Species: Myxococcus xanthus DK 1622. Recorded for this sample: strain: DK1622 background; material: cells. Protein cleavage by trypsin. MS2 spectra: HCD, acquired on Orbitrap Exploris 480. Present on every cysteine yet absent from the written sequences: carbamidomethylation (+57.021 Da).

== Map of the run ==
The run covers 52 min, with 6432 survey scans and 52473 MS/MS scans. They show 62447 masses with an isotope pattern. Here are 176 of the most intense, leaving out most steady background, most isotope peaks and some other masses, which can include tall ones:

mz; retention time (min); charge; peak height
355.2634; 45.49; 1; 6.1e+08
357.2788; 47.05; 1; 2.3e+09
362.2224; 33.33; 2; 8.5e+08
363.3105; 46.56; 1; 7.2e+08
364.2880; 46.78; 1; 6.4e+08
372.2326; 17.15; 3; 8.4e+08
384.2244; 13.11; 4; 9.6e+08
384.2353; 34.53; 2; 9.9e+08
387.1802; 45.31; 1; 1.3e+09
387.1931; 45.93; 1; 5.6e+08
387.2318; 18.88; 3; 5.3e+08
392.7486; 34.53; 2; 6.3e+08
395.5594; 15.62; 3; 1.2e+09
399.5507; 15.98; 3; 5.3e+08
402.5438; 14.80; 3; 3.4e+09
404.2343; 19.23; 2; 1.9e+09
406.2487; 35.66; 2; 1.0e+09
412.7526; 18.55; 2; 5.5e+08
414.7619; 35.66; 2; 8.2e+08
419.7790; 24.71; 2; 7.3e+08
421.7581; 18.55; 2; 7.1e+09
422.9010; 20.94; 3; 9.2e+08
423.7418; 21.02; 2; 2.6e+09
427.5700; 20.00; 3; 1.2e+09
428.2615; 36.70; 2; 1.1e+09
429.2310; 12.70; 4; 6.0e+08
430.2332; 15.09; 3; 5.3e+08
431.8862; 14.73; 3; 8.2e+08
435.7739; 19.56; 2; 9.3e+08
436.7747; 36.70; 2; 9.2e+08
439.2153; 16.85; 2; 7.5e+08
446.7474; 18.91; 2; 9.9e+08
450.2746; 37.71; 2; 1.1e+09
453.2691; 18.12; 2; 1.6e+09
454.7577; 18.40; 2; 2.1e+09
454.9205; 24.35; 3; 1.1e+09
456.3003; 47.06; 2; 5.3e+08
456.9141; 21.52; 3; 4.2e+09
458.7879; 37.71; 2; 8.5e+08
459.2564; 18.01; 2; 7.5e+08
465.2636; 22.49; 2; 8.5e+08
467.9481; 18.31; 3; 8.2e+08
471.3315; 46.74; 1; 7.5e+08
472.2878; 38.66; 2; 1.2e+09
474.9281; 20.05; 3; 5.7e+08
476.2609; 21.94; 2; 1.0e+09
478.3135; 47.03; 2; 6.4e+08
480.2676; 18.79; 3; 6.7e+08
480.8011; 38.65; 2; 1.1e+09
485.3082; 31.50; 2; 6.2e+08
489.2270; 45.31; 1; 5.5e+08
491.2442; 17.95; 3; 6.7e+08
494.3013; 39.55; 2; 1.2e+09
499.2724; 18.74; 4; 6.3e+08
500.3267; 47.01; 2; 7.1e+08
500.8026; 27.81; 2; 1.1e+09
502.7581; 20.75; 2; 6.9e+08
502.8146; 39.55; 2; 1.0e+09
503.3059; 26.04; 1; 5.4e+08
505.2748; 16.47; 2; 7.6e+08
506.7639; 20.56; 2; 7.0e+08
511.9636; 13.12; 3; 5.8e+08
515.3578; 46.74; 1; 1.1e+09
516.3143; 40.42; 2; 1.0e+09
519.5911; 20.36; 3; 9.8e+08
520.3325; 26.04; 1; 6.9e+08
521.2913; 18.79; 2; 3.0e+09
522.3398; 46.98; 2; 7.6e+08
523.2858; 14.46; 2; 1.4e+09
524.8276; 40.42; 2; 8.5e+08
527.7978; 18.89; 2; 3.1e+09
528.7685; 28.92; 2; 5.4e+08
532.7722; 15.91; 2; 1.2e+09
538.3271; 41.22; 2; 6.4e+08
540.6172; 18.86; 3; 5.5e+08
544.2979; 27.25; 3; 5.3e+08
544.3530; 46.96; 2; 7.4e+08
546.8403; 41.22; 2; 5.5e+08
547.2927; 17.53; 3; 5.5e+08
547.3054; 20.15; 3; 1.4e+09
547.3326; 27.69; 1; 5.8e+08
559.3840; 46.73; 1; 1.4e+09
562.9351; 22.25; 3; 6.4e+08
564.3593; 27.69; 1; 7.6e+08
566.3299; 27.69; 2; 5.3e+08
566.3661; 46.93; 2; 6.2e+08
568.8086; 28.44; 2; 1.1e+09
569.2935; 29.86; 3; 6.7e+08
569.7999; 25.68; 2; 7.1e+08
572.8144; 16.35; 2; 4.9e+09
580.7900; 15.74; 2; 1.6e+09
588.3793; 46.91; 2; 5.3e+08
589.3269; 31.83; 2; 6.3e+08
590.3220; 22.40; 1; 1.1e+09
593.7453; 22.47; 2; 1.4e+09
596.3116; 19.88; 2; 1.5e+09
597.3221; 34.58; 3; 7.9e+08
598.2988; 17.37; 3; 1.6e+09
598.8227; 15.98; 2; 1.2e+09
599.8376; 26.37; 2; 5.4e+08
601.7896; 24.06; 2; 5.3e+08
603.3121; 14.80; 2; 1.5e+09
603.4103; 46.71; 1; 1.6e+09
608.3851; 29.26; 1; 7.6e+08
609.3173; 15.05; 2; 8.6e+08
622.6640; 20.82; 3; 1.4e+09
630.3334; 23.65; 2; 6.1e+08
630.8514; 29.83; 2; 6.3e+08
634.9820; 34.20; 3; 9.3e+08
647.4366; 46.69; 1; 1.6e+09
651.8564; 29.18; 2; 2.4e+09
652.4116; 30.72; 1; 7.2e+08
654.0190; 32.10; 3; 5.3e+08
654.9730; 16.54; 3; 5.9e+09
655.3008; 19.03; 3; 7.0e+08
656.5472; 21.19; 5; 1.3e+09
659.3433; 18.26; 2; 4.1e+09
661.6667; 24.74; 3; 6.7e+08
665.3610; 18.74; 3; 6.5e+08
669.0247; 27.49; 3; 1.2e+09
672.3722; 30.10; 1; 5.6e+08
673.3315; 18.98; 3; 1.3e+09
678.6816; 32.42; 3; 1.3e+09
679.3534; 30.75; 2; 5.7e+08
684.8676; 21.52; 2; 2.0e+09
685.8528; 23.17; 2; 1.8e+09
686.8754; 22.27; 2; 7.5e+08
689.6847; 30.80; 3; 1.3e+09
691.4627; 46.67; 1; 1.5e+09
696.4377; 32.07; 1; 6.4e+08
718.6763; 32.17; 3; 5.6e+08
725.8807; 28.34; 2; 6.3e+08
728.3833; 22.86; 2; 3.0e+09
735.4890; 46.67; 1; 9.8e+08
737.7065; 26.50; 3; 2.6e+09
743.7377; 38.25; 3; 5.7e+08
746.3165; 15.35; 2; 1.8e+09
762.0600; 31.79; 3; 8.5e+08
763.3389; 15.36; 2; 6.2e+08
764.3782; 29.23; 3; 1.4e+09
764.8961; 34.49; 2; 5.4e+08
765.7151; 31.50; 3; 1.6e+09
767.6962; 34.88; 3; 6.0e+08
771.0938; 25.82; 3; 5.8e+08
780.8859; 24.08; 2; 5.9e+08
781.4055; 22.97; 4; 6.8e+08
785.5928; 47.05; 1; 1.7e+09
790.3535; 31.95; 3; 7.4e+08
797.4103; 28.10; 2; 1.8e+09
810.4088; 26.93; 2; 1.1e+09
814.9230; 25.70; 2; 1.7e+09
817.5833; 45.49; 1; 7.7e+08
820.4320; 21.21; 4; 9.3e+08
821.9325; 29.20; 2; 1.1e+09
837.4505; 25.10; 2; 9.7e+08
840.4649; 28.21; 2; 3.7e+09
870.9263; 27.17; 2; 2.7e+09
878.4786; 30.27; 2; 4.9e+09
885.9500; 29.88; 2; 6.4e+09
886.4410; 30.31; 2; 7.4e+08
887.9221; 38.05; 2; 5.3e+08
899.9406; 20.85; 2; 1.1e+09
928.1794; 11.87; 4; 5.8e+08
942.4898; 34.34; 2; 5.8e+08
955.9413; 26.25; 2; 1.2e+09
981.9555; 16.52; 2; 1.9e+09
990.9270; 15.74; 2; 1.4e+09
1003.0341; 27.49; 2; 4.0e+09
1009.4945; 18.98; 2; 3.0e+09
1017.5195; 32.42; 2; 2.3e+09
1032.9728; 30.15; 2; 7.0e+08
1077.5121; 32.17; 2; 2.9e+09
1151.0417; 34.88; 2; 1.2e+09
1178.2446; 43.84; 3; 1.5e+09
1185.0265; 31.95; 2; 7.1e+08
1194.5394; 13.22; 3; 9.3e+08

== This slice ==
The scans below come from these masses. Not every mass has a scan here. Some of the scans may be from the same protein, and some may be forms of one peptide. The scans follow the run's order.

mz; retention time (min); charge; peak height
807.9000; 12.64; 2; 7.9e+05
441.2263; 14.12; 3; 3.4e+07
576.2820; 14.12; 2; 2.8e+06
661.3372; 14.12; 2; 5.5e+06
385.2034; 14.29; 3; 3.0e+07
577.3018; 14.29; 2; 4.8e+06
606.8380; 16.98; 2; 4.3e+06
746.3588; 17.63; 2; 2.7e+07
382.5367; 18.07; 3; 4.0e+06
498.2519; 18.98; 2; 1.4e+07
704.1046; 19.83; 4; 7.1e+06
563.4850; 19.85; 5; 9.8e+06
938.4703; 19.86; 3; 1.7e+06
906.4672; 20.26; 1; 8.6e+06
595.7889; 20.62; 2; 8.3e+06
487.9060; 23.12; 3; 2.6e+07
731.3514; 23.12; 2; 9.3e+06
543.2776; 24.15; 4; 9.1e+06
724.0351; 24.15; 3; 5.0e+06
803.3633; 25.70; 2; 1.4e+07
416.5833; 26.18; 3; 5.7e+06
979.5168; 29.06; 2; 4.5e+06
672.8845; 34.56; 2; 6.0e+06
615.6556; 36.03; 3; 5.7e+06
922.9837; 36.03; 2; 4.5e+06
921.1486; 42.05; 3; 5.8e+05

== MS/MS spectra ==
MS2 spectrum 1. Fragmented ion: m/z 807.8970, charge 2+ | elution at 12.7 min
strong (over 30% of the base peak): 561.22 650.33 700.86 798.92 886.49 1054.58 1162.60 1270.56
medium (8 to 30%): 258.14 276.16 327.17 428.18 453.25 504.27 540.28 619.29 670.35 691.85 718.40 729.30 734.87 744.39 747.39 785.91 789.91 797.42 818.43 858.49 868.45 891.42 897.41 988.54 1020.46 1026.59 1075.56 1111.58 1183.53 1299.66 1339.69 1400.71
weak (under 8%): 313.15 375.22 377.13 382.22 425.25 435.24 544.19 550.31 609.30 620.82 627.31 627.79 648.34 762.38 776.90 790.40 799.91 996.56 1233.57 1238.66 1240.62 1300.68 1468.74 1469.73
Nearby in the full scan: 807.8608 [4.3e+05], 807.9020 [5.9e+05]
Match: RPQPAPAPAPAPSQDD
Confidence: 90%
From: Lipoprotein signal peptidase (lspA, Q1D5G3)
Explained peaks: internal PSQ (313.15); y3+ (377.13); b3+ (382.22); internal PSQD (428.18); b9-NH3++ (435.24); y5-NH3+ (544.19); b5+ (550.31); y5+ (561.22); b7+ (718.40); y7+ (729.30); a9+ (858.49); b9+ (886.49); a11+ (1026.59); b11+ (1054.58); y13+ (1233.57); b13+ (1238.66)

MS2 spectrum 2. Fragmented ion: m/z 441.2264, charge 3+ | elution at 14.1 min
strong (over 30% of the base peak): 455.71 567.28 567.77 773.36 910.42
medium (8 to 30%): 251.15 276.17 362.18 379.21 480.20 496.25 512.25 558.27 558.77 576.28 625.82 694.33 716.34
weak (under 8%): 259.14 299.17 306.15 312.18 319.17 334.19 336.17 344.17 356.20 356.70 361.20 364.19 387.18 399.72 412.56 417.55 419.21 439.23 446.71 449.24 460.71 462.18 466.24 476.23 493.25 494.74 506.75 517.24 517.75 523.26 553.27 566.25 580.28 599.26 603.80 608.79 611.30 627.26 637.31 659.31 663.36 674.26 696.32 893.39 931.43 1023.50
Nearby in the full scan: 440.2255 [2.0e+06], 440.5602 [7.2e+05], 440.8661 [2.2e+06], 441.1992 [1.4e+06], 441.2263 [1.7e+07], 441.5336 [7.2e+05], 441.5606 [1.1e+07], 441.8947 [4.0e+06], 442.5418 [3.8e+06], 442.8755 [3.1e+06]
Match: AVQIHGGYGYTR
Confidence: 99%
From: Cyclohex-1-ene-1-carbonyl-CoA dehydrogenase (HNV28_13065, A0A7Y4MR75)
Explained peaks: internal IH (251.15); y2-NH3+ (259.14); y2+ (276.17); b3+ (299.17); internal QIH (379.21); y3+ (439.23); y8-H2O++ (446.71); y8++ (455.71); y4+ (496.25); y9++ (512.25); y10-H2O++ (567.28); y10-NH3++ (567.77); y10++ (576.28); y11++ (625.82); y5+ (659.31); b7+ (663.36); y6+ (716.34); y7+ (773.36); y8-NH3+ (893.39); y8+ (910.42); y9+ (1023.50)
Likely also present: HGGGGGGFGGGGFGSR (3+, m/z 440.87): y3+ (319.17); y4+ (466.24); b7+ (480.20); y5+ (523.26); y6+ (580.28); b8+ (627.26); y7+ (637.31); y8+ (694.33)

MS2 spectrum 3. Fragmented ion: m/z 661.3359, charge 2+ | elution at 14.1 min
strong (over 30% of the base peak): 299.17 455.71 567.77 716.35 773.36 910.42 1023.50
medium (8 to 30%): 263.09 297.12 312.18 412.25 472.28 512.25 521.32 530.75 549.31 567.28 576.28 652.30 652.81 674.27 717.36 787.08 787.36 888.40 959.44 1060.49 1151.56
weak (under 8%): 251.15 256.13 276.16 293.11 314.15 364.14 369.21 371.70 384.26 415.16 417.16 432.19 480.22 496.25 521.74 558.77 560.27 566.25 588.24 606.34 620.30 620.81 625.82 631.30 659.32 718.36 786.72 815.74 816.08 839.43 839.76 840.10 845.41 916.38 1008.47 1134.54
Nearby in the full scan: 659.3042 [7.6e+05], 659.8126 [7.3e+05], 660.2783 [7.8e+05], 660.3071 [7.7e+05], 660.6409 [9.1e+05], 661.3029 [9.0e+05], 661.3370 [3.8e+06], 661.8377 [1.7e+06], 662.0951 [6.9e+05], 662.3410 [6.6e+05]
Same neutral mass as scan 2, in a different charge state and at about the same time. Recurring here: that scan's y5+, y7+, y8+, y8++, y9+, y9++, y10++ and y11++.
Match: AVQIHGGYGYTR
Confidence: 99%
From: Cyclohex-1-ene-1-carbonyl-CoA dehydrogenase (HNV28_13065, A0A7Y4MR75)
Explained peaks: internal IH (251.15); b3+ (299.17); a4+ (384.26); b4+ (412.25); y8++ (455.71); y4+ (496.25); y9++ (512.25); a5+ (521.32); b5+ (549.31); y10-H2O++ (567.28); y10-NH3++ (567.77); y10++ (576.28); b6+ (606.34); y11++ (625.82); y5+ (659.32); y7+ (773.36); y8+ (910.42); y9+ (1023.50); y10-NH3+ (1134.54); y10+ (1151.56)
Likely also present: MMTATLSCDHR (2+, m/z 661.79): b2+ (263.09); y2+ (312.18); b3+ (364.14); y5+ (674.27); y6+ (787.36); y7+ (888.40); y9+ (1060.49)

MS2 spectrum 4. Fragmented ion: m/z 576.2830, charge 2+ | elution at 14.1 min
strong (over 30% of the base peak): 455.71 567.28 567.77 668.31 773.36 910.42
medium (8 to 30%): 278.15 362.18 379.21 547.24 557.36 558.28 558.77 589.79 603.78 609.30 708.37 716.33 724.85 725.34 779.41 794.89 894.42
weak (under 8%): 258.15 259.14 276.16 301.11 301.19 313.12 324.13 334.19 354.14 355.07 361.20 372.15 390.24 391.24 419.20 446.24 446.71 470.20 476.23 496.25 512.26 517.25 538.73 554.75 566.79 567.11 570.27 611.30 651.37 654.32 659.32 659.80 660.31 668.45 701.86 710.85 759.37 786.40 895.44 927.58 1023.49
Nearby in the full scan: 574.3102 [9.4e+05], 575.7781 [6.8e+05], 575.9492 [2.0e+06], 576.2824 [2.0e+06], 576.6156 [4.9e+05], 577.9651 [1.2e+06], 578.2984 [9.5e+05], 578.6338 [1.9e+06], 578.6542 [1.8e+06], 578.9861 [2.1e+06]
Relative to scan 3, the neutral mass is about 170.11 Da lighter. Recurring here: that scan's y4+, y5+, y7+, y8+, y8++, y9+ and y9++. Shifted by that mass: that scan's b5+ to 379.21 (b3+ here).
Match: QIHGGYGYTR
Confidence: 99%
From: Cyclohex-1-ene-1-carbonyl-CoA dehydrogenase (HNV28_13065, A0A7Y4MR75)
Explained peaks: y2-NH3+ (259.14); b3-H2O+ (361.20); b3-NH3+ (362.18); b3+ (379.21); b4-NH3+ (419.20); y8-H2O++ (446.71); y8++ (455.71); b5-NH3+ (476.23); y4+ (496.25); y9++ (512.26); prec-H2O++ (567.28); prec-NH3++ (567.77); y5+ (659.32); y6+ (716.33); y7+ (773.36); y8+ (910.42); y9+ (1023.49)

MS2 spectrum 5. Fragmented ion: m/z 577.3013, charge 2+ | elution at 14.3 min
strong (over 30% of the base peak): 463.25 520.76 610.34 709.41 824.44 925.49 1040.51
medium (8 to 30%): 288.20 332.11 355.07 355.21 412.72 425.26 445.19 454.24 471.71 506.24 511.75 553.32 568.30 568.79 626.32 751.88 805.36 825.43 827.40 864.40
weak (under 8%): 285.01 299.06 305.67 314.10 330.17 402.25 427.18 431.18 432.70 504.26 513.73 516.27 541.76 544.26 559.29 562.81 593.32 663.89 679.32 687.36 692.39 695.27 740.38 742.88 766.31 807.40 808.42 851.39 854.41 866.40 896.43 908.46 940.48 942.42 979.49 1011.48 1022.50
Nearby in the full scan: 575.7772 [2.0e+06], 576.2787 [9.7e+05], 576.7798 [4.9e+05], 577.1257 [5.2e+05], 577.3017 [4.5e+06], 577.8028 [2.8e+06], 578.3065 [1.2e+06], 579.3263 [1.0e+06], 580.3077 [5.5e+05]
Match: IDTDVGQHLR
Confidence: 99%
From: histidine kinase (MXAN_4432, Q1D420)
Explained peaks: y2+ (288.20); y5++ (305.67); internal DTD-H2O (314.10); b3+ (330.17); internal DTD (332.11); y6++ (355.21); y7++ (412.72); y3+ (425.26); b4-H2O+ (427.18); internal DTDV (431.18); b4+ (445.19); y8-H2O++ (454.24); y8++ (463.25); y9-H2O++ (511.75); a5+ (516.27); y9++ (520.76); b5+ (544.26); y4+ (553.32); prec-H2O++ (568.30); prec-NH3++ (568.79); y5-NH3+ (593.32); y5+ (610.34); y6-NH3+ (692.39); y6+ (709.41); y7+ (824.44); b8+ (866.40); y8-NH3+ (908.46); y8+ (925.49); b9+ (979.49); y9-H2O+ (1022.50); y9+ (1040.51)

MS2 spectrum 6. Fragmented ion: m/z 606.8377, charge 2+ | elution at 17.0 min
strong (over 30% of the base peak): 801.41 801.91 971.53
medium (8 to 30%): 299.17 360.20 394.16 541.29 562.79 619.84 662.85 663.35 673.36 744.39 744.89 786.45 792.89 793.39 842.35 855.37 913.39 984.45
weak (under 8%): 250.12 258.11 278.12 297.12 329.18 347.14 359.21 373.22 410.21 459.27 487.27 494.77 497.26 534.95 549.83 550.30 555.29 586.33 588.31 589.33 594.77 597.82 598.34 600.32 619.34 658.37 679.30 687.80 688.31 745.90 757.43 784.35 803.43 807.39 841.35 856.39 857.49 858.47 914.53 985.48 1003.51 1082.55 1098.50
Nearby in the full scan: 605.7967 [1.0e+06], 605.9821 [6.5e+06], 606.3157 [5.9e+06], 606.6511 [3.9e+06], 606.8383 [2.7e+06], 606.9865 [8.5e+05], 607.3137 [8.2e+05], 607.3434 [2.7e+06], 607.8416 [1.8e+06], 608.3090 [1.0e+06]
Match: LQGGALSVQSRP
Confidence: 99%
From: histidine kinase (MXAN_4432, Q1D420)
Explained peaks: b3+ (299.17); internal GALS (329.18); y3+ (359.21); b5-NH3+ (410.21); y4+ (487.27); y11-H2O++ (541.29); y11++ (550.30); y5+ (586.33); y6+ (673.36); y7+ (786.45); y8+ (857.49); y10+ (971.53); y11-NH3+ (1082.55)

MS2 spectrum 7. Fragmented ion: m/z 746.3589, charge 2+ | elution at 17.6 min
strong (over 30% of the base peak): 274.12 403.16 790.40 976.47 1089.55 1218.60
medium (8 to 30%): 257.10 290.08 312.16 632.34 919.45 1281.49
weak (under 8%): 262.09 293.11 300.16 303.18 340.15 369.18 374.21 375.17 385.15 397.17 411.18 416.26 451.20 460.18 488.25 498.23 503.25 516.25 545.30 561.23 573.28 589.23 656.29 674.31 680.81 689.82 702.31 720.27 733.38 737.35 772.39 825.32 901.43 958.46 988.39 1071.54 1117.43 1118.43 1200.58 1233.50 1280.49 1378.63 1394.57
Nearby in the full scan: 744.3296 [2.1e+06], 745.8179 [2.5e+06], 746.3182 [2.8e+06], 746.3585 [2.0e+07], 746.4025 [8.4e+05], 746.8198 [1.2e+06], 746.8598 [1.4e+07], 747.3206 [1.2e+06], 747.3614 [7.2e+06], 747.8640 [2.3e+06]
Match: LCEIGEGTSEIQR
Confidence: 99%
From: Cyclohex-1-ene-1-carbonyl-CoA dehydrogenase (HNV28_13065, A0A7Y4MR75)
Explained peaks: internal CE-CO (262.09); b2+ (274.12); internal CE (290.08); internal EIG (300.16); y2+ (303.18); a3+ (375.17); b3-H2O+ (385.15); b3+ (403.16); y3+ (416.26); internal CEIG (460.18); a4+ (488.25); b4+ (516.25); b5+ (573.28); y5+ (632.34); y12-H2O++ (680.81); y12++ (689.82); b6+ (702.31); y6+ (733.38); prec-H2O++ (737.35); y7-H2O+ (772.39); y7+ (790.40); y8-H2O+ (901.43); y8+ (919.45); y9-H2O+ (958.46); y9+ (976.47); y10-H2O+ (1071.54); y10+ (1089.55); y11-H2O+ (1200.58); y11+ (1218.60); y12+ (1378.63)

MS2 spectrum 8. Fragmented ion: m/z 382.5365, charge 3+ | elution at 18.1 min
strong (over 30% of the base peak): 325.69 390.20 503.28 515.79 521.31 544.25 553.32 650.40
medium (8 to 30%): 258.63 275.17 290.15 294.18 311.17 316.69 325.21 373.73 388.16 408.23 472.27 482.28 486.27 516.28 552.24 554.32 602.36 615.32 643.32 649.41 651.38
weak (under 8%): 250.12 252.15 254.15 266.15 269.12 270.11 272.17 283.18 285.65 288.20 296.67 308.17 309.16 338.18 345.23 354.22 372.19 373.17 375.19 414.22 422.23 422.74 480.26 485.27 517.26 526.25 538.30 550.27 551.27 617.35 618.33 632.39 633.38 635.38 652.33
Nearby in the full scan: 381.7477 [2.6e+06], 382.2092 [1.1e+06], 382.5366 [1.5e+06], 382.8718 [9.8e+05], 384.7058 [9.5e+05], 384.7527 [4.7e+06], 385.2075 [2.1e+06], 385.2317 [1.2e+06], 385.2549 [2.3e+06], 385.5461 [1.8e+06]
Match: KGDGWVLN[Deamidated]GAK
Confidence: 70%
From: Cyclohex-1-ene-1-carbonyl-CoA dehydrogenase (HNV28_13065, A0A7Y4MR75), if the peptide is right
Explained peaks: y5++ (252.15); y3+ (275.17); y4-H2O+ (372.19); y4-NH3+ (373.17); y4+ (390.20); y5+ (503.28); b5-H2O+ (526.25); b5+ (544.25); y6+ (602.36); b6+ (643.32)

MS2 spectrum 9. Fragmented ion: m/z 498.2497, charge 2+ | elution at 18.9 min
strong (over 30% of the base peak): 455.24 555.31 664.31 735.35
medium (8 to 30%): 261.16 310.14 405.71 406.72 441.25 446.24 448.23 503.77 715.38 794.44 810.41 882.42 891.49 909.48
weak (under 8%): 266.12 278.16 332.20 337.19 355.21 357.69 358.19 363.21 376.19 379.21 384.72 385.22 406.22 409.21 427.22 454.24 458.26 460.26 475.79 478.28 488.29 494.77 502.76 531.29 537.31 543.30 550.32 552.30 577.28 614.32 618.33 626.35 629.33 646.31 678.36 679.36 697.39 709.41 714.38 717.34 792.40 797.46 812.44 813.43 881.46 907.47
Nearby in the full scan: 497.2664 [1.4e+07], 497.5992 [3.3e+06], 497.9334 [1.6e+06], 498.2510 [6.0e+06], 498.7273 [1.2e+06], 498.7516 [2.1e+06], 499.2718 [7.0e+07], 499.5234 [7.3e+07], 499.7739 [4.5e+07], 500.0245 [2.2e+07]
Match: LFASEAAMR
Confidence: 90%
From: Cyclohex-1-ene-1-carbonyl-CoA dehydrogenase (HNV28_13065, A0A7Y4MR75)
Explained peaks: b2+ (261.16); b3+ (332.20); y4+ (448.23); y5+ (577.28); y6+ (664.31); y7-H2O+ (717.34); y7+ (735.35); y8+ (882.42)
Likely also present: HQLVAEPPEELAR (3+, m/z 496.93): b2+ (266.12); b4+ (478.28); y4+ (488.29); b6+ (678.36); y6+ (714.38)

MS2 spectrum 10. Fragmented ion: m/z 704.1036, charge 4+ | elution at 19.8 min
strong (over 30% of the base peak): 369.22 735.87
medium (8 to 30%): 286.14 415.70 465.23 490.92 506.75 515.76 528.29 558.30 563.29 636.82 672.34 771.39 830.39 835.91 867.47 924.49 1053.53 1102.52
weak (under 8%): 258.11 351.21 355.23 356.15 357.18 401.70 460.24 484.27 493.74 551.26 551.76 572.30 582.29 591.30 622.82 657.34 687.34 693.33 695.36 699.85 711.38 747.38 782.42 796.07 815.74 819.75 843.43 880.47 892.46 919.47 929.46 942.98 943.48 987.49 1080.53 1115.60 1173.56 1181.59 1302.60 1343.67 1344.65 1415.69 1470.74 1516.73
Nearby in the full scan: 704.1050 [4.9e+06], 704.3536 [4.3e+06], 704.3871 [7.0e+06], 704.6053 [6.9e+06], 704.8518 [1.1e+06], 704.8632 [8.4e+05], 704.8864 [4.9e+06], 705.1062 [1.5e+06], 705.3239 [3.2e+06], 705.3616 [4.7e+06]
Match: DAVAAHGAHVTLEAPEEPVHAQVDPPR
Confidence: 99%
From: histidine kinase (MXAN_4432, Q1D420)
Explained peaks: b3+ (286.14); y3-H2O+ (351.21); internal PEE (356.15); b4+ (357.18); y3+ (369.22); b9++ (415.70); y8++ (460.24); b10++ (465.23); y13+++ (490.92); b11-H2O++ (506.75); b11++ (515.76); y10++ (558.30); b12-H2O++ (563.29); b12++ (572.30); y11++ (622.82); b13++ (636.82); b14++ (672.34); y12++ (687.34); b8+ (693.33); prec-NH3++++ (699.85); y6+ (711.38); y13++ (735.87); y14++ (771.39); y7+ (782.42); y22+++ (796.07); b24+++ (815.74); y23+++ (819.75); b9+ (830.39); y15++ (835.91); y24+++ (843.43); y16++ (892.46); y8+ (919.47); b10+ (929.46); y17++ (942.98); y17++ isotope (943.48); y10+ (1115.60); b14+ (1343.67); y13+ (1470.74)
Likely also present: LLQEGPLEPQQR (2+, m/z 704.38): b3+ (355.23); y4+ (528.29); y5+ (657.34); y7+ (867.47); b8+ (880.47); y8+ (924.49); y9+ (1053.53); y10+ (1181.59)

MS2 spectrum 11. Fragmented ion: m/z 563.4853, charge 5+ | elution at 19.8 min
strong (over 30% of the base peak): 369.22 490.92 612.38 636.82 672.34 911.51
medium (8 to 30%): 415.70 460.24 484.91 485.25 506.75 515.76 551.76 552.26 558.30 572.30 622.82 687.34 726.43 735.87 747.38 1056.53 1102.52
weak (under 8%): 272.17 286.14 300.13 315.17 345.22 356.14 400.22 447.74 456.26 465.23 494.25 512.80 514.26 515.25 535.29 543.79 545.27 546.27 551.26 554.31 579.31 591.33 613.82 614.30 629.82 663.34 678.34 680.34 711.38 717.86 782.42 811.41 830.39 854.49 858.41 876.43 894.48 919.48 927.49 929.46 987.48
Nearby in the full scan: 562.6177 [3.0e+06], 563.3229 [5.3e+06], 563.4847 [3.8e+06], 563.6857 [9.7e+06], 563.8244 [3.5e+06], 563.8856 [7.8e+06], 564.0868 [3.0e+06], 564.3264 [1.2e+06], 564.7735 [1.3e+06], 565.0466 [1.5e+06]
The same neutral mass as scan 10, in a different charge state and at about the same time. Recurring here: scan 10's y7+, y8+, y8++, y10++, y11++, y12++, y13++ and y13+++.
Match: DAVAAHGAHVTLEAPEEPVHAQVDPPR
Confidence: 99%
From: histidine kinase (MXAN_4432, Q1D420)
Explained peaks: b3+ (286.14); internal PEE (356.14); y3+ (369.22); b9++ (415.70); y8++ (460.24); b10++ (465.23); y13+++ (490.92); b11-H2O++ (506.75); b11++ (515.76); internal PEEPV (552.26); y10++ (558.30); b12++ (572.30); y11-H2O++ (613.82); y11-NH3++ (614.30); y11++ (622.82); b13++ (636.82); b14-H2O++ (663.34); b14++ (672.34); y12-H2O++ (678.34); y12++ (687.34); y6+ (711.38); y13++ (735.87); y7+ (782.42); b9+ (830.39); y8+ (919.48); b10+ (929.46)

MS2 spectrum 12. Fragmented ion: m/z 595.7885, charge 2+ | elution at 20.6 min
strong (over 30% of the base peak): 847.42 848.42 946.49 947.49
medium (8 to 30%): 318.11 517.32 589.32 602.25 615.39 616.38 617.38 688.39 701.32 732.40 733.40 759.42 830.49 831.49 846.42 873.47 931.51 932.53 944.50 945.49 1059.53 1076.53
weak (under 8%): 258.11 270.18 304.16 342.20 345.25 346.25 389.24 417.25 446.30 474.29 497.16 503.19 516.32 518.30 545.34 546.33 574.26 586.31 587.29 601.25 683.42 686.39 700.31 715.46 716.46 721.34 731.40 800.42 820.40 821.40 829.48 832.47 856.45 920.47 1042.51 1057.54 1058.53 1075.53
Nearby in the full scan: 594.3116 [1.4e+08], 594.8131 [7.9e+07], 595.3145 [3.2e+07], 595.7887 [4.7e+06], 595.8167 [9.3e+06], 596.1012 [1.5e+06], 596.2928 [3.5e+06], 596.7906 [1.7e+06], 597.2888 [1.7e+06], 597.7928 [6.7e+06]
Match: MDANAVAELEK
Confidence: 99%
From: Uncharacterized protein (MXAN_0790, Q1DE70)
Explained peaks: b3+ (318.11); y3+ (389.24); b5+ (503.19); y5+ (589.32); y6+ (688.39); y7+ (759.42); y8-NH3+ (856.45); y8+ (873.47); y9+ (944.50); y10-NH3+ (1042.51); y10+ (1059.53)
Likely also present: LEVDDAAEVVK (2+, m/z 594.31): b3+ (342.20); y3+ (345.25); y4+ (474.29); y8+ (846.42)

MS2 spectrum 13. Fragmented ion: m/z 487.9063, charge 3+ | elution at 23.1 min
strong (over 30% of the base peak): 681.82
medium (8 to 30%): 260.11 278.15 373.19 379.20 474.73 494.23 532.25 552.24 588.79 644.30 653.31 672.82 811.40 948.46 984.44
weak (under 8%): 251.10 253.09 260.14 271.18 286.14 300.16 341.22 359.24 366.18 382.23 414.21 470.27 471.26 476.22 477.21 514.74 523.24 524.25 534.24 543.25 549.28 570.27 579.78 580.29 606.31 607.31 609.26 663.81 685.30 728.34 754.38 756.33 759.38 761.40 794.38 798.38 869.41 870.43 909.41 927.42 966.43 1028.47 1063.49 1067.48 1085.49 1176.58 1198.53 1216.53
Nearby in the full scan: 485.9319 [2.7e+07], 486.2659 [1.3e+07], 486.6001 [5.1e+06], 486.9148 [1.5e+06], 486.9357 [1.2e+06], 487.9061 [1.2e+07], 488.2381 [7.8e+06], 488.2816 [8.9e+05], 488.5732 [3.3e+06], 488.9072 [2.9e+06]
Match: VGELDHGFIDTMK
Confidence: 99%
From: Cyclohex-1-ene-1-carbonyl-CoA dehydrogenase (HNV28_13065, A0A7Y4MR75)
Explained peaks: internal DH (253.09); y2-H2O+ (260.14); y2+ (278.15); b3+ (286.14); internal GEL (300.16); internal LDH (366.18); y3+ (379.20); y8++ (474.73); y4+ (494.23); y9-H2O++ (523.24); y9++ (532.25); y10-H2O++ (579.78); y10++ (588.79); y5+ (607.31); y11-H2O++ (644.30); y11++ (653.31); y12-H2O++ (672.82); y12++ (681.82); y6+ (754.38); y7-NH3+ (794.38); y7+ (811.40); y8+ (948.46); y9+ (1063.49); y10+ (1176.58)

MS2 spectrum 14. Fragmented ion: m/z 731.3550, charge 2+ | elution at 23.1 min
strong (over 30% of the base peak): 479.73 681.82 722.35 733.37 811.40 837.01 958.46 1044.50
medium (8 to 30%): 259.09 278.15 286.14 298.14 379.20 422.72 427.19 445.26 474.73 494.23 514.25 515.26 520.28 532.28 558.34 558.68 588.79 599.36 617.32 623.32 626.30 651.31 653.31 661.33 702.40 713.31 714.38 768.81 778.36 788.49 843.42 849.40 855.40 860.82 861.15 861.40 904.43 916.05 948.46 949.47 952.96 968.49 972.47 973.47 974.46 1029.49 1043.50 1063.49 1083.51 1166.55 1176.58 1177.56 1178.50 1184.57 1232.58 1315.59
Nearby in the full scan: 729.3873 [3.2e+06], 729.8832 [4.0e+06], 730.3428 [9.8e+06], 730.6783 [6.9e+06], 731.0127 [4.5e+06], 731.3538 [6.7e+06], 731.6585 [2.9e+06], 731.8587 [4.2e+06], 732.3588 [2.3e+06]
Same neutral mass as scan 13, at another charge and at about the same time. The peaks in common include that scan's y7+, y8+, y8++, y9+, y10+, y10++, y11++ and y12++.
Match: VGELDHGFIDTMK
Confidence: 99%
From: Cyclohex-1-ene-1-carbonyl-CoA dehydrogenase (HNV28_13065, A0A7Y4MR75)
Explained peaks: y2+ (278.15); b3+ (286.14); y3+ (379.20); y8++ (474.73); y4+ (494.23); b5+ (514.25); y10++ (588.79); a6+ (623.32); b6+ (651.31); y11++ (653.31); y12++ (681.82); prec-H2O++ (722.35); y7+ (811.40); b8+ (855.40); y8+ (948.46); b9+ (968.49); y9+ (1063.49); b10+ (1083.51); b11-H2O+ (1166.55); y10+ (1176.58); b11+ (1184.57); b12+ (1315.59)
Likely also present: GMPPPPPLDEEAPEAESAQAR (3+, m/z 730.34): y4+ (445.26); y5+ (532.28); y6+ (661.33); y8+ (861.40); y9+ (958.46); y10+ (1029.49)

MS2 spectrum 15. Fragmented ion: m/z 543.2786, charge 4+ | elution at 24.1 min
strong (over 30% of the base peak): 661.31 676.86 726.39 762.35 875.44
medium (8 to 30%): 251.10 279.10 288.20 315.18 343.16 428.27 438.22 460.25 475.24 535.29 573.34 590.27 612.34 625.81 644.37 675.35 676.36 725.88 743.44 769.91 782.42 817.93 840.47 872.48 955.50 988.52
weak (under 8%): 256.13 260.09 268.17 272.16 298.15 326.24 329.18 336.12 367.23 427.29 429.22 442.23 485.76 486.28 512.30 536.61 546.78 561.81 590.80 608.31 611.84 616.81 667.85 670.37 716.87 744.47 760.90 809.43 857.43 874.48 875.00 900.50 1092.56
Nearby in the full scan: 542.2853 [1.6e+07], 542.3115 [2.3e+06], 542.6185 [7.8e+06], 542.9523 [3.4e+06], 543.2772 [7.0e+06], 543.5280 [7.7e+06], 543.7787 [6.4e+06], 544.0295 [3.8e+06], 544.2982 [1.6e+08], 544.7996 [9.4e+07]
Match: YDGSLALTVASHN[Deamidated]GLGTSHLR
Confidence: 99%
From: Cyclohex-1-ene-1-carbonyl-CoA dehydrogenase (HNV28_13065, A0A7Y4MR75)
Explained peaks: a2+ (251.10); internal DGS (260.09); internal SLA (272.16); b2+ (279.10); y2+ (288.20); internal GSLA (329.18); b3+ (336.12); internal N[Deamidated]GLG (343.16); y4+ (512.30); y10++ (546.78); b12++ (608.31); y18+++ (612.34); y12-H2O++ (616.81); y12++ (625.81); y6+ (670.37); y13++ (675.35); y14-H2O++ (716.87); y14++ (725.88); y15++ (782.42); y16-NH3++ (809.43); y16++ (817.93); y8+ (840.47); y17++ (874.48); y9+ (955.50); y10+ (1092.56)

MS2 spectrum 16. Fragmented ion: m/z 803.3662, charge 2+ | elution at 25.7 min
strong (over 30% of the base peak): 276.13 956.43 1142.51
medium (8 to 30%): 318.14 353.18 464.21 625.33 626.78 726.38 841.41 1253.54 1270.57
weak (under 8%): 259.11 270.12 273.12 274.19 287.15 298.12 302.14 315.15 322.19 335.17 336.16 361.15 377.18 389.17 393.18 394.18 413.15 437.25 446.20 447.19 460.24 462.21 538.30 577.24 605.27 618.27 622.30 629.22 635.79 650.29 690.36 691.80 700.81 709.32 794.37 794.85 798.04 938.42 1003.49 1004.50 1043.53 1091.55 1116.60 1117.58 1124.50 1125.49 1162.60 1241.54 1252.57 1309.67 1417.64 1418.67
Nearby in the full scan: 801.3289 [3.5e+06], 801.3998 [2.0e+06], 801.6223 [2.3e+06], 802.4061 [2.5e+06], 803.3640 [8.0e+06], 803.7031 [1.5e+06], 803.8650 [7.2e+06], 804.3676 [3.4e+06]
Match: not identified

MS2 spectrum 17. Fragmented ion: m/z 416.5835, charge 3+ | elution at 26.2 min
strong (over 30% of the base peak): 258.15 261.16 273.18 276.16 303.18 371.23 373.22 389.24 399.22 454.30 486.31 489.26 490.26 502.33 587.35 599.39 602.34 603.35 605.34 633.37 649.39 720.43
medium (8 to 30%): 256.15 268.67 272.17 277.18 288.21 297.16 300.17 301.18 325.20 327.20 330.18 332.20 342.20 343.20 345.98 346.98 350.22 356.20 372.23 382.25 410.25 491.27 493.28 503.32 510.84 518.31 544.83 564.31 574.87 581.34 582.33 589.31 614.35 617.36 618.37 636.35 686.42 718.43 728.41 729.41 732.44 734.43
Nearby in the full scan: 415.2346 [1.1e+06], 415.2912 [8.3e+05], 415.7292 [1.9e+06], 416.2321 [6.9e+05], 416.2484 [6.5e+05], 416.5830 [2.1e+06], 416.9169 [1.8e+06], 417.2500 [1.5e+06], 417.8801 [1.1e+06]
Match: QKGITAFLLEK
Confidence: 99%
From: Cyclohex-1-ene-1-carbonyl-CoA dehydrogenase (HNV28_13065, A0A7Y4MR75)
Explained peaks: y2-H2O+ (258.15); y2+ (276.16); b3-NH3+ (297.16); y5++ (325.20); internal AFL (332.20); y3-H2O+ (371.23); y3+ (389.24); y4+ (502.33); b6-H2O+ (581.34); y5+ (649.39); y6+ (720.43); b7-H2O+ (728.41)

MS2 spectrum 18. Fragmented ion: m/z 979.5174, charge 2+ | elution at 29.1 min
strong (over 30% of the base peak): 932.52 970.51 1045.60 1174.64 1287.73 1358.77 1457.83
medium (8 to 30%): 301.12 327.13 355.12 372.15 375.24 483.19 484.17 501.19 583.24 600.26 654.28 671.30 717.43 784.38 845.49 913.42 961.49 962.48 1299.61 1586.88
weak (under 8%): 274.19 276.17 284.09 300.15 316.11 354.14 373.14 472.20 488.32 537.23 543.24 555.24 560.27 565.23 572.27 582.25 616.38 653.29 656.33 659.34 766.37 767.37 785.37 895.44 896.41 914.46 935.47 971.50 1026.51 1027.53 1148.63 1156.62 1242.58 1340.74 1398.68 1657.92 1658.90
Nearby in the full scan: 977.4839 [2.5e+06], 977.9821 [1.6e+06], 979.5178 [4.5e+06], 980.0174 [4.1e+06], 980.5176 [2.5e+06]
Match: QGDAEVALEISQTQLTVR
Confidence: 99%
From: histidine kinase (MXAN_4432, Q1D420)
Explained peaks: y2+ (274.19); b3-NH3+ (284.09); internal AEV (300.15); b3+ (301.12); internal DAE (316.11); b4-H2O+ (354.14); b4-NH3+ (355.12); b4+ (372.15); internal GDAE (373.14); y3+ (375.24); b5-H2O+ (483.19); b5-NH3+ (484.17); y4+ (488.32); b5+ (501.19); a6+ (572.27); b6-H2O+ (582.25); b6-NH3+ (583.24); b6+ (600.26); y5+ (616.38); b7-H2O+ (653.29); b7-NH3+ (654.28); b7+ (671.30); y6+ (717.43); b8-H2O+ (766.37); b8-NH3+ (767.37); b8+ (784.38); y7+ (845.49); b9-NH3+ (896.41); b9+ (913.42); y8+ (932.52); prec-H2O++ (970.51); b10+ (1026.51); y9+ (1045.60); y10-H2O+ (1156.62); y10+ (1174.64); y11+ (1287.73); y12-H2O+ (1340.74); y12+ (1358.77); y13+ (1457.83); y14+ (1586.88); y15+ (1657.92)
Likely also present: DPSFLVGGVTQNYAGNYR (2+, m/z 979.47): b5+ (560.27); b6+ (659.34); y11+ (1242.58); y12+ (1299.61); y13+ (1398.68)

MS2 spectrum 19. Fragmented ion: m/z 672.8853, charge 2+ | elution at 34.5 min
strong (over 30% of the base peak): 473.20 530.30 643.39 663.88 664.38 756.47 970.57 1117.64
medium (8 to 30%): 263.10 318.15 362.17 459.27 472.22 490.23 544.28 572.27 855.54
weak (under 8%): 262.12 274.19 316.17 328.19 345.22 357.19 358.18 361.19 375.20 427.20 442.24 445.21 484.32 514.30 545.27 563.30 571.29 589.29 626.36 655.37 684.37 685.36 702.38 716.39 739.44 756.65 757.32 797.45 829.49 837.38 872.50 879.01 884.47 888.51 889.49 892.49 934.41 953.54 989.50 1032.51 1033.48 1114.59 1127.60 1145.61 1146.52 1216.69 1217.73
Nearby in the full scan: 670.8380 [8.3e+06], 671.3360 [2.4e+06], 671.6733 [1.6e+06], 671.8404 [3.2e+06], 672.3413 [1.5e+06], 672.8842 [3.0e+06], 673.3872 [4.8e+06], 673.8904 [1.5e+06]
Match: QVFDVLLANAVR
Confidence: 99%
From: histidine kinase (MXAN_4432, Q1D420)
Explained peaks: internal FD (263.10); y2+ (274.19); y3+ (345.22); b3-H2O+ (357.19); b3-NH3+ (358.18); internal VFD (362.17); b3+ (375.20); y4-NH3+ (442.24); y4+ (459.27); b4-H2O+ (472.22); b4-NH3+ (473.20); b4+ (490.23); y5+ (530.30); b5-H2O+ (571.29); b5-NH3+ (572.27); b5+ (589.29); y6-NH3+ (626.36); y6+ (643.39); prec-H2O++ (663.88); prec-NH3++ (664.38); b6-H2O+ (684.37); b6-NH3+ (685.36); b6+ (702.38); y7-NH3+ (739.44); y7+ (756.47); b7-H2O+ (797.45); y8+ (855.54); y9-NH3+ (953.54); y9+ (970.57); y10+ (1117.64); y11+ (1216.69)

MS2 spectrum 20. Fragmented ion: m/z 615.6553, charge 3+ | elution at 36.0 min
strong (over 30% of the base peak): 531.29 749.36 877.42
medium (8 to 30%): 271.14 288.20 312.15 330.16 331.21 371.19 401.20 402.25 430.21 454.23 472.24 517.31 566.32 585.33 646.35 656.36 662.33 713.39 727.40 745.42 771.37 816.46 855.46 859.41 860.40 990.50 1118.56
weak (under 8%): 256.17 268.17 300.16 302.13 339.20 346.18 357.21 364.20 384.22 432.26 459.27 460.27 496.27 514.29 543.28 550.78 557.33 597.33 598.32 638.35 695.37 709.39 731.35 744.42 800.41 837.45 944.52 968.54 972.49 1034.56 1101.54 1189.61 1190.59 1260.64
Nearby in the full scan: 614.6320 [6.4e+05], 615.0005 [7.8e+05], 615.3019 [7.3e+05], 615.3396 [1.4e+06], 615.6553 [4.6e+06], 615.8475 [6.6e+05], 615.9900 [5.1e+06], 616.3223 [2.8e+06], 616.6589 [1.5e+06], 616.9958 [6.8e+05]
Match: AALDTLAAQLQSMEAVGR
Confidence: 99%
From: histidine kinase (MXAN_4432, Q1D420)
Explained peaks: b3+ (256.17); internal AAQ (271.14); internal ALD (300.16); internal LDT-H2O (312.15); internal LDT (330.16); y3+ (331.21); internal TLAA (357.21); b4+ (371.19); internal LAAQ (384.22); internal ALDT (401.20); y4+ (402.25); y8-H2O++ (430.21); b5-H2O+ (454.23); b5+ (472.24); y5+ (531.29); y10-H2O++ (550.78); b6+ (585.33); b7-H2O+ (638.35); b7+ (656.36); y6+ (662.33); b8-H2O+ (709.39); b8+ (727.40); y7-H2O+ (731.35); y7+ (749.36); b9-H2O+ (837.45); b9+ (855.46); y8-H2O+ (859.41); y8-NH3+ (860.40); y8+ (877.42); b10+ (968.54); y9-H2O+ (972.49); y9+ (990.50); y10-NH3+ (1101.54); y10+ (1118.56); y11+ (1189.61); y12+ (1260.64)
Likely also present: SVQESVGLVQAVEGLATR (3+, m/z 615.00): y5+ (517.31); y6+ (646.35); y7+ (745.42); b8+ (800.41); y8+ (816.46); y9+ (944.52)

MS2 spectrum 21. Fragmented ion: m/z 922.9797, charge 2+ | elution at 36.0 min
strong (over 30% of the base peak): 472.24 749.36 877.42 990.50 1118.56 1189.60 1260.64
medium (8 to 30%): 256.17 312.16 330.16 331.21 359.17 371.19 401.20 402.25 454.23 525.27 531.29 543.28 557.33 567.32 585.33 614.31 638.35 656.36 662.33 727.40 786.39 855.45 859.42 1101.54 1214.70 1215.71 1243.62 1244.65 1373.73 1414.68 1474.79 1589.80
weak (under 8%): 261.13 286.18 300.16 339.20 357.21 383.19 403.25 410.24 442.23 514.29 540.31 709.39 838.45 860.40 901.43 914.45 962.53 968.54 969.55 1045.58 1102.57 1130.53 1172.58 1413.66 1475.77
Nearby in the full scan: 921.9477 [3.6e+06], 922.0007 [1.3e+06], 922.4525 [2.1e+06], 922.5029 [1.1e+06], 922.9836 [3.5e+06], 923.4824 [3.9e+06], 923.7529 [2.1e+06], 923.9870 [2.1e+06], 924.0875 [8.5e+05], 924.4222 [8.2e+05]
Same neutral mass as scan 20, at another charge and at about the same time. The peaks in common include that scan's y5+, y6+, y7+, y8+, y9+, y10+, y11+ and y12+.
Match: AALDTLAAQLQSMEAVGR
Confidence: 99%
From: histidine kinase (MXAN_4432, Q1D420)
Explained peaks: b3+ (256.17); internal TLA (286.18); internal ALD (300.16); internal LDT-H2O (312.16); internal LDT (330.16); y3+ (331.21); internal TLAA (357.21); b4+ (371.19); internal ALDT (401.20); y4+ (402.25); b5-H2O+ (454.23); b5+ (472.24); y5+ (531.29); a6+ (557.33); b6-H2O+ (567.32); b6+ (585.33); b7-H2O+ (638.35); b7+ (656.36); y6+ (662.33); b8-H2O+ (709.39); b8+ (727.40); y7+ (749.36); y15-H2O++ (786.39); b9+ (855.45); y8-H2O+ (859.42); y8-NH3+ (860.40); y8+ (877.42); b10+ (968.54); y9+ (990.50); y10-NH3+ (1101.54); y10+ (1118.56); y11-NH3+ (1172.58); y11+ (1189.60); y12-NH3+ (1243.62); y12+ (1260.64); y13+ (1373.73); y14+ (1474.79); y15+ (1589.80)

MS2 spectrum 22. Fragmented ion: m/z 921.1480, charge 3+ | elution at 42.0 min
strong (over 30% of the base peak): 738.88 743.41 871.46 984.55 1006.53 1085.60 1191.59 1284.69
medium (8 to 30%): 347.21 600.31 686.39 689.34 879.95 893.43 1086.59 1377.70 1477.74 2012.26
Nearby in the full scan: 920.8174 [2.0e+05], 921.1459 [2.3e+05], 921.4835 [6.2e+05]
Match: MAHAASPVGALGQWVAQTLQGPLETAR at M+1
Confidence: 90%
From: histidine kinase (MXAN_4432, Q1D420)
Explained peaks: y3+ (347.21); y6+ (686.39); b14++ (689.34); b15++ (738.88); y7+ (743.41); y8+ (871.46); b18-H2O++ (879.95); b10+ (893.43); y9+ (984.55); b11+ (1006.53); y10+ (1085.60); b13+ (1191.59); y12+ (1284.69); b14+ (1377.70)

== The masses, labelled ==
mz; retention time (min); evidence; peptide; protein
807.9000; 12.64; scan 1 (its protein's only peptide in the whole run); RPQPAPAPAPAPSQDD; lspA (rests on one peptide)
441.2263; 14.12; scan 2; AVQIHGGYGYTR; Cyclohex-1-ene-1-carbonyl-CoA dehydrogenase (A0A7Y4MR75)
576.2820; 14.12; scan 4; QIHGGYGYTR; Cyclohex-1-ene-1-carbonyl-CoA dehydrogenase (A0A7Y4MR75)
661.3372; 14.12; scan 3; AVQIHGGYGYTR; Cyclohex-1-ene-1-carbonyl-CoA dehydrogenase (A0A7Y4MR75)
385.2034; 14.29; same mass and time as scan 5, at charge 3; IDTDVGQHLR; histidine kinase (Q1D420)
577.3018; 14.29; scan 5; IDTDVGQHLR; histidine kinase (Q1D420)
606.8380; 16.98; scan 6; LQGGALSVQSRP; histidine kinase (Q1D420)
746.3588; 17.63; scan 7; LCEIGEGTSEIQR; Cyclohex-1-ene-1-carbonyl-CoA dehydrogenase (A0A7Y4MR75)
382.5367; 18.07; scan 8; KGDGWVLN[Deamidated]GAK (uncertain); Cyclohex-1-ene-1-carbonyl-CoA dehydrogenase (A0A7Y4MR75), if the peptide is right
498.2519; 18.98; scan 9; LFASEAAMR; Cyclohex-1-ene-1-carbonyl-CoA dehydrogenase (A0A7Y4MR75)
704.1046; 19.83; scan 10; DAVAAHGAHVTLEAPEEPVHAQVDPPR; histidine kinase (Q1D420)
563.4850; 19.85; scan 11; DAVAAHGAHVTLEAPEEPVHAQVDPPR; histidine kinase (Q1D420)
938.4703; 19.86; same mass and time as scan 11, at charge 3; DAVAAHGAHVTLEAPEEPVHAQVDPPR; histidine kinase (Q1D420)
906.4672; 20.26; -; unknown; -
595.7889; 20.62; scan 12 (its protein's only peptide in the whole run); MDANAVAELEK; Uncharacterized protein (Q1DE70) (rests on one peptide)
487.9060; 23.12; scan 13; VGELDHGFIDTMK; Cyclohex-1-ene-1-carbonyl-CoA dehydrogenase (A0A7Y4MR75)
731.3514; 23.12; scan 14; VGELDHGFIDTMK; Cyclohex-1-ene-1-carbonyl-CoA dehydrogenase (A0A7Y4MR75)
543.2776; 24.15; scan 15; YDGSLALTVASHN[Deamidated]GLGTSHLR; Cyclohex-1-ene-1-carbonyl-CoA dehydrogenase (A0A7Y4MR75)
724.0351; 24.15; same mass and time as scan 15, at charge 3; YDGSLALTVASHN[Deamidated]GLGTSHLR; Cyclohex-1-ene-1-carbonyl-CoA dehydrogenase (A0A7Y4MR75)
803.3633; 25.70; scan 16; unknown; -
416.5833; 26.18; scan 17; QKGITAFLLEK; Cyclohex-1-ene-1-carbonyl-CoA dehydrogenase (A0A7Y4MR75)
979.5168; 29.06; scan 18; QGDAEVALEISQTQLTVR; histidine kinase (Q1D420)
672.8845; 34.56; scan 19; QVFDVLLANAVR; histidine kinase (Q1D420)
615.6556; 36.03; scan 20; AALDTLAAQLQSMEAVGR; histidine kinase (Q1D420)
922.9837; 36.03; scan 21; AALDTLAAQLQSMEAVGR; histidine kinase (Q1D420)
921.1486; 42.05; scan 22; MAHAASPVGALGQWVAQTLQGPLETAR at M+1; histidine kinase (Q1D420)

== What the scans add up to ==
- Scans 2, 3, 4, 7, 9, 13, 14, 15 and 17: 7 peptides of Cyclohex-1-ene-1-carbonyl-CoA dehydrogenase (HNV28_13065, A0A7Y4MR75). These scans cover residues 79-99, 178-188, 225-237, 321-329, 334-345 and 358-370 of its 381 residues. Scan 8 may belong here too.
- Scans 5, 6, 10, 11, 18, 19, 20, 21 and 22: 7 peptides of histidine kinase (MXAN_4432, Q1D420). These scans cover residues 121-147, 162-179, 197-233, 236-265 and 306-317 of its 331 residues.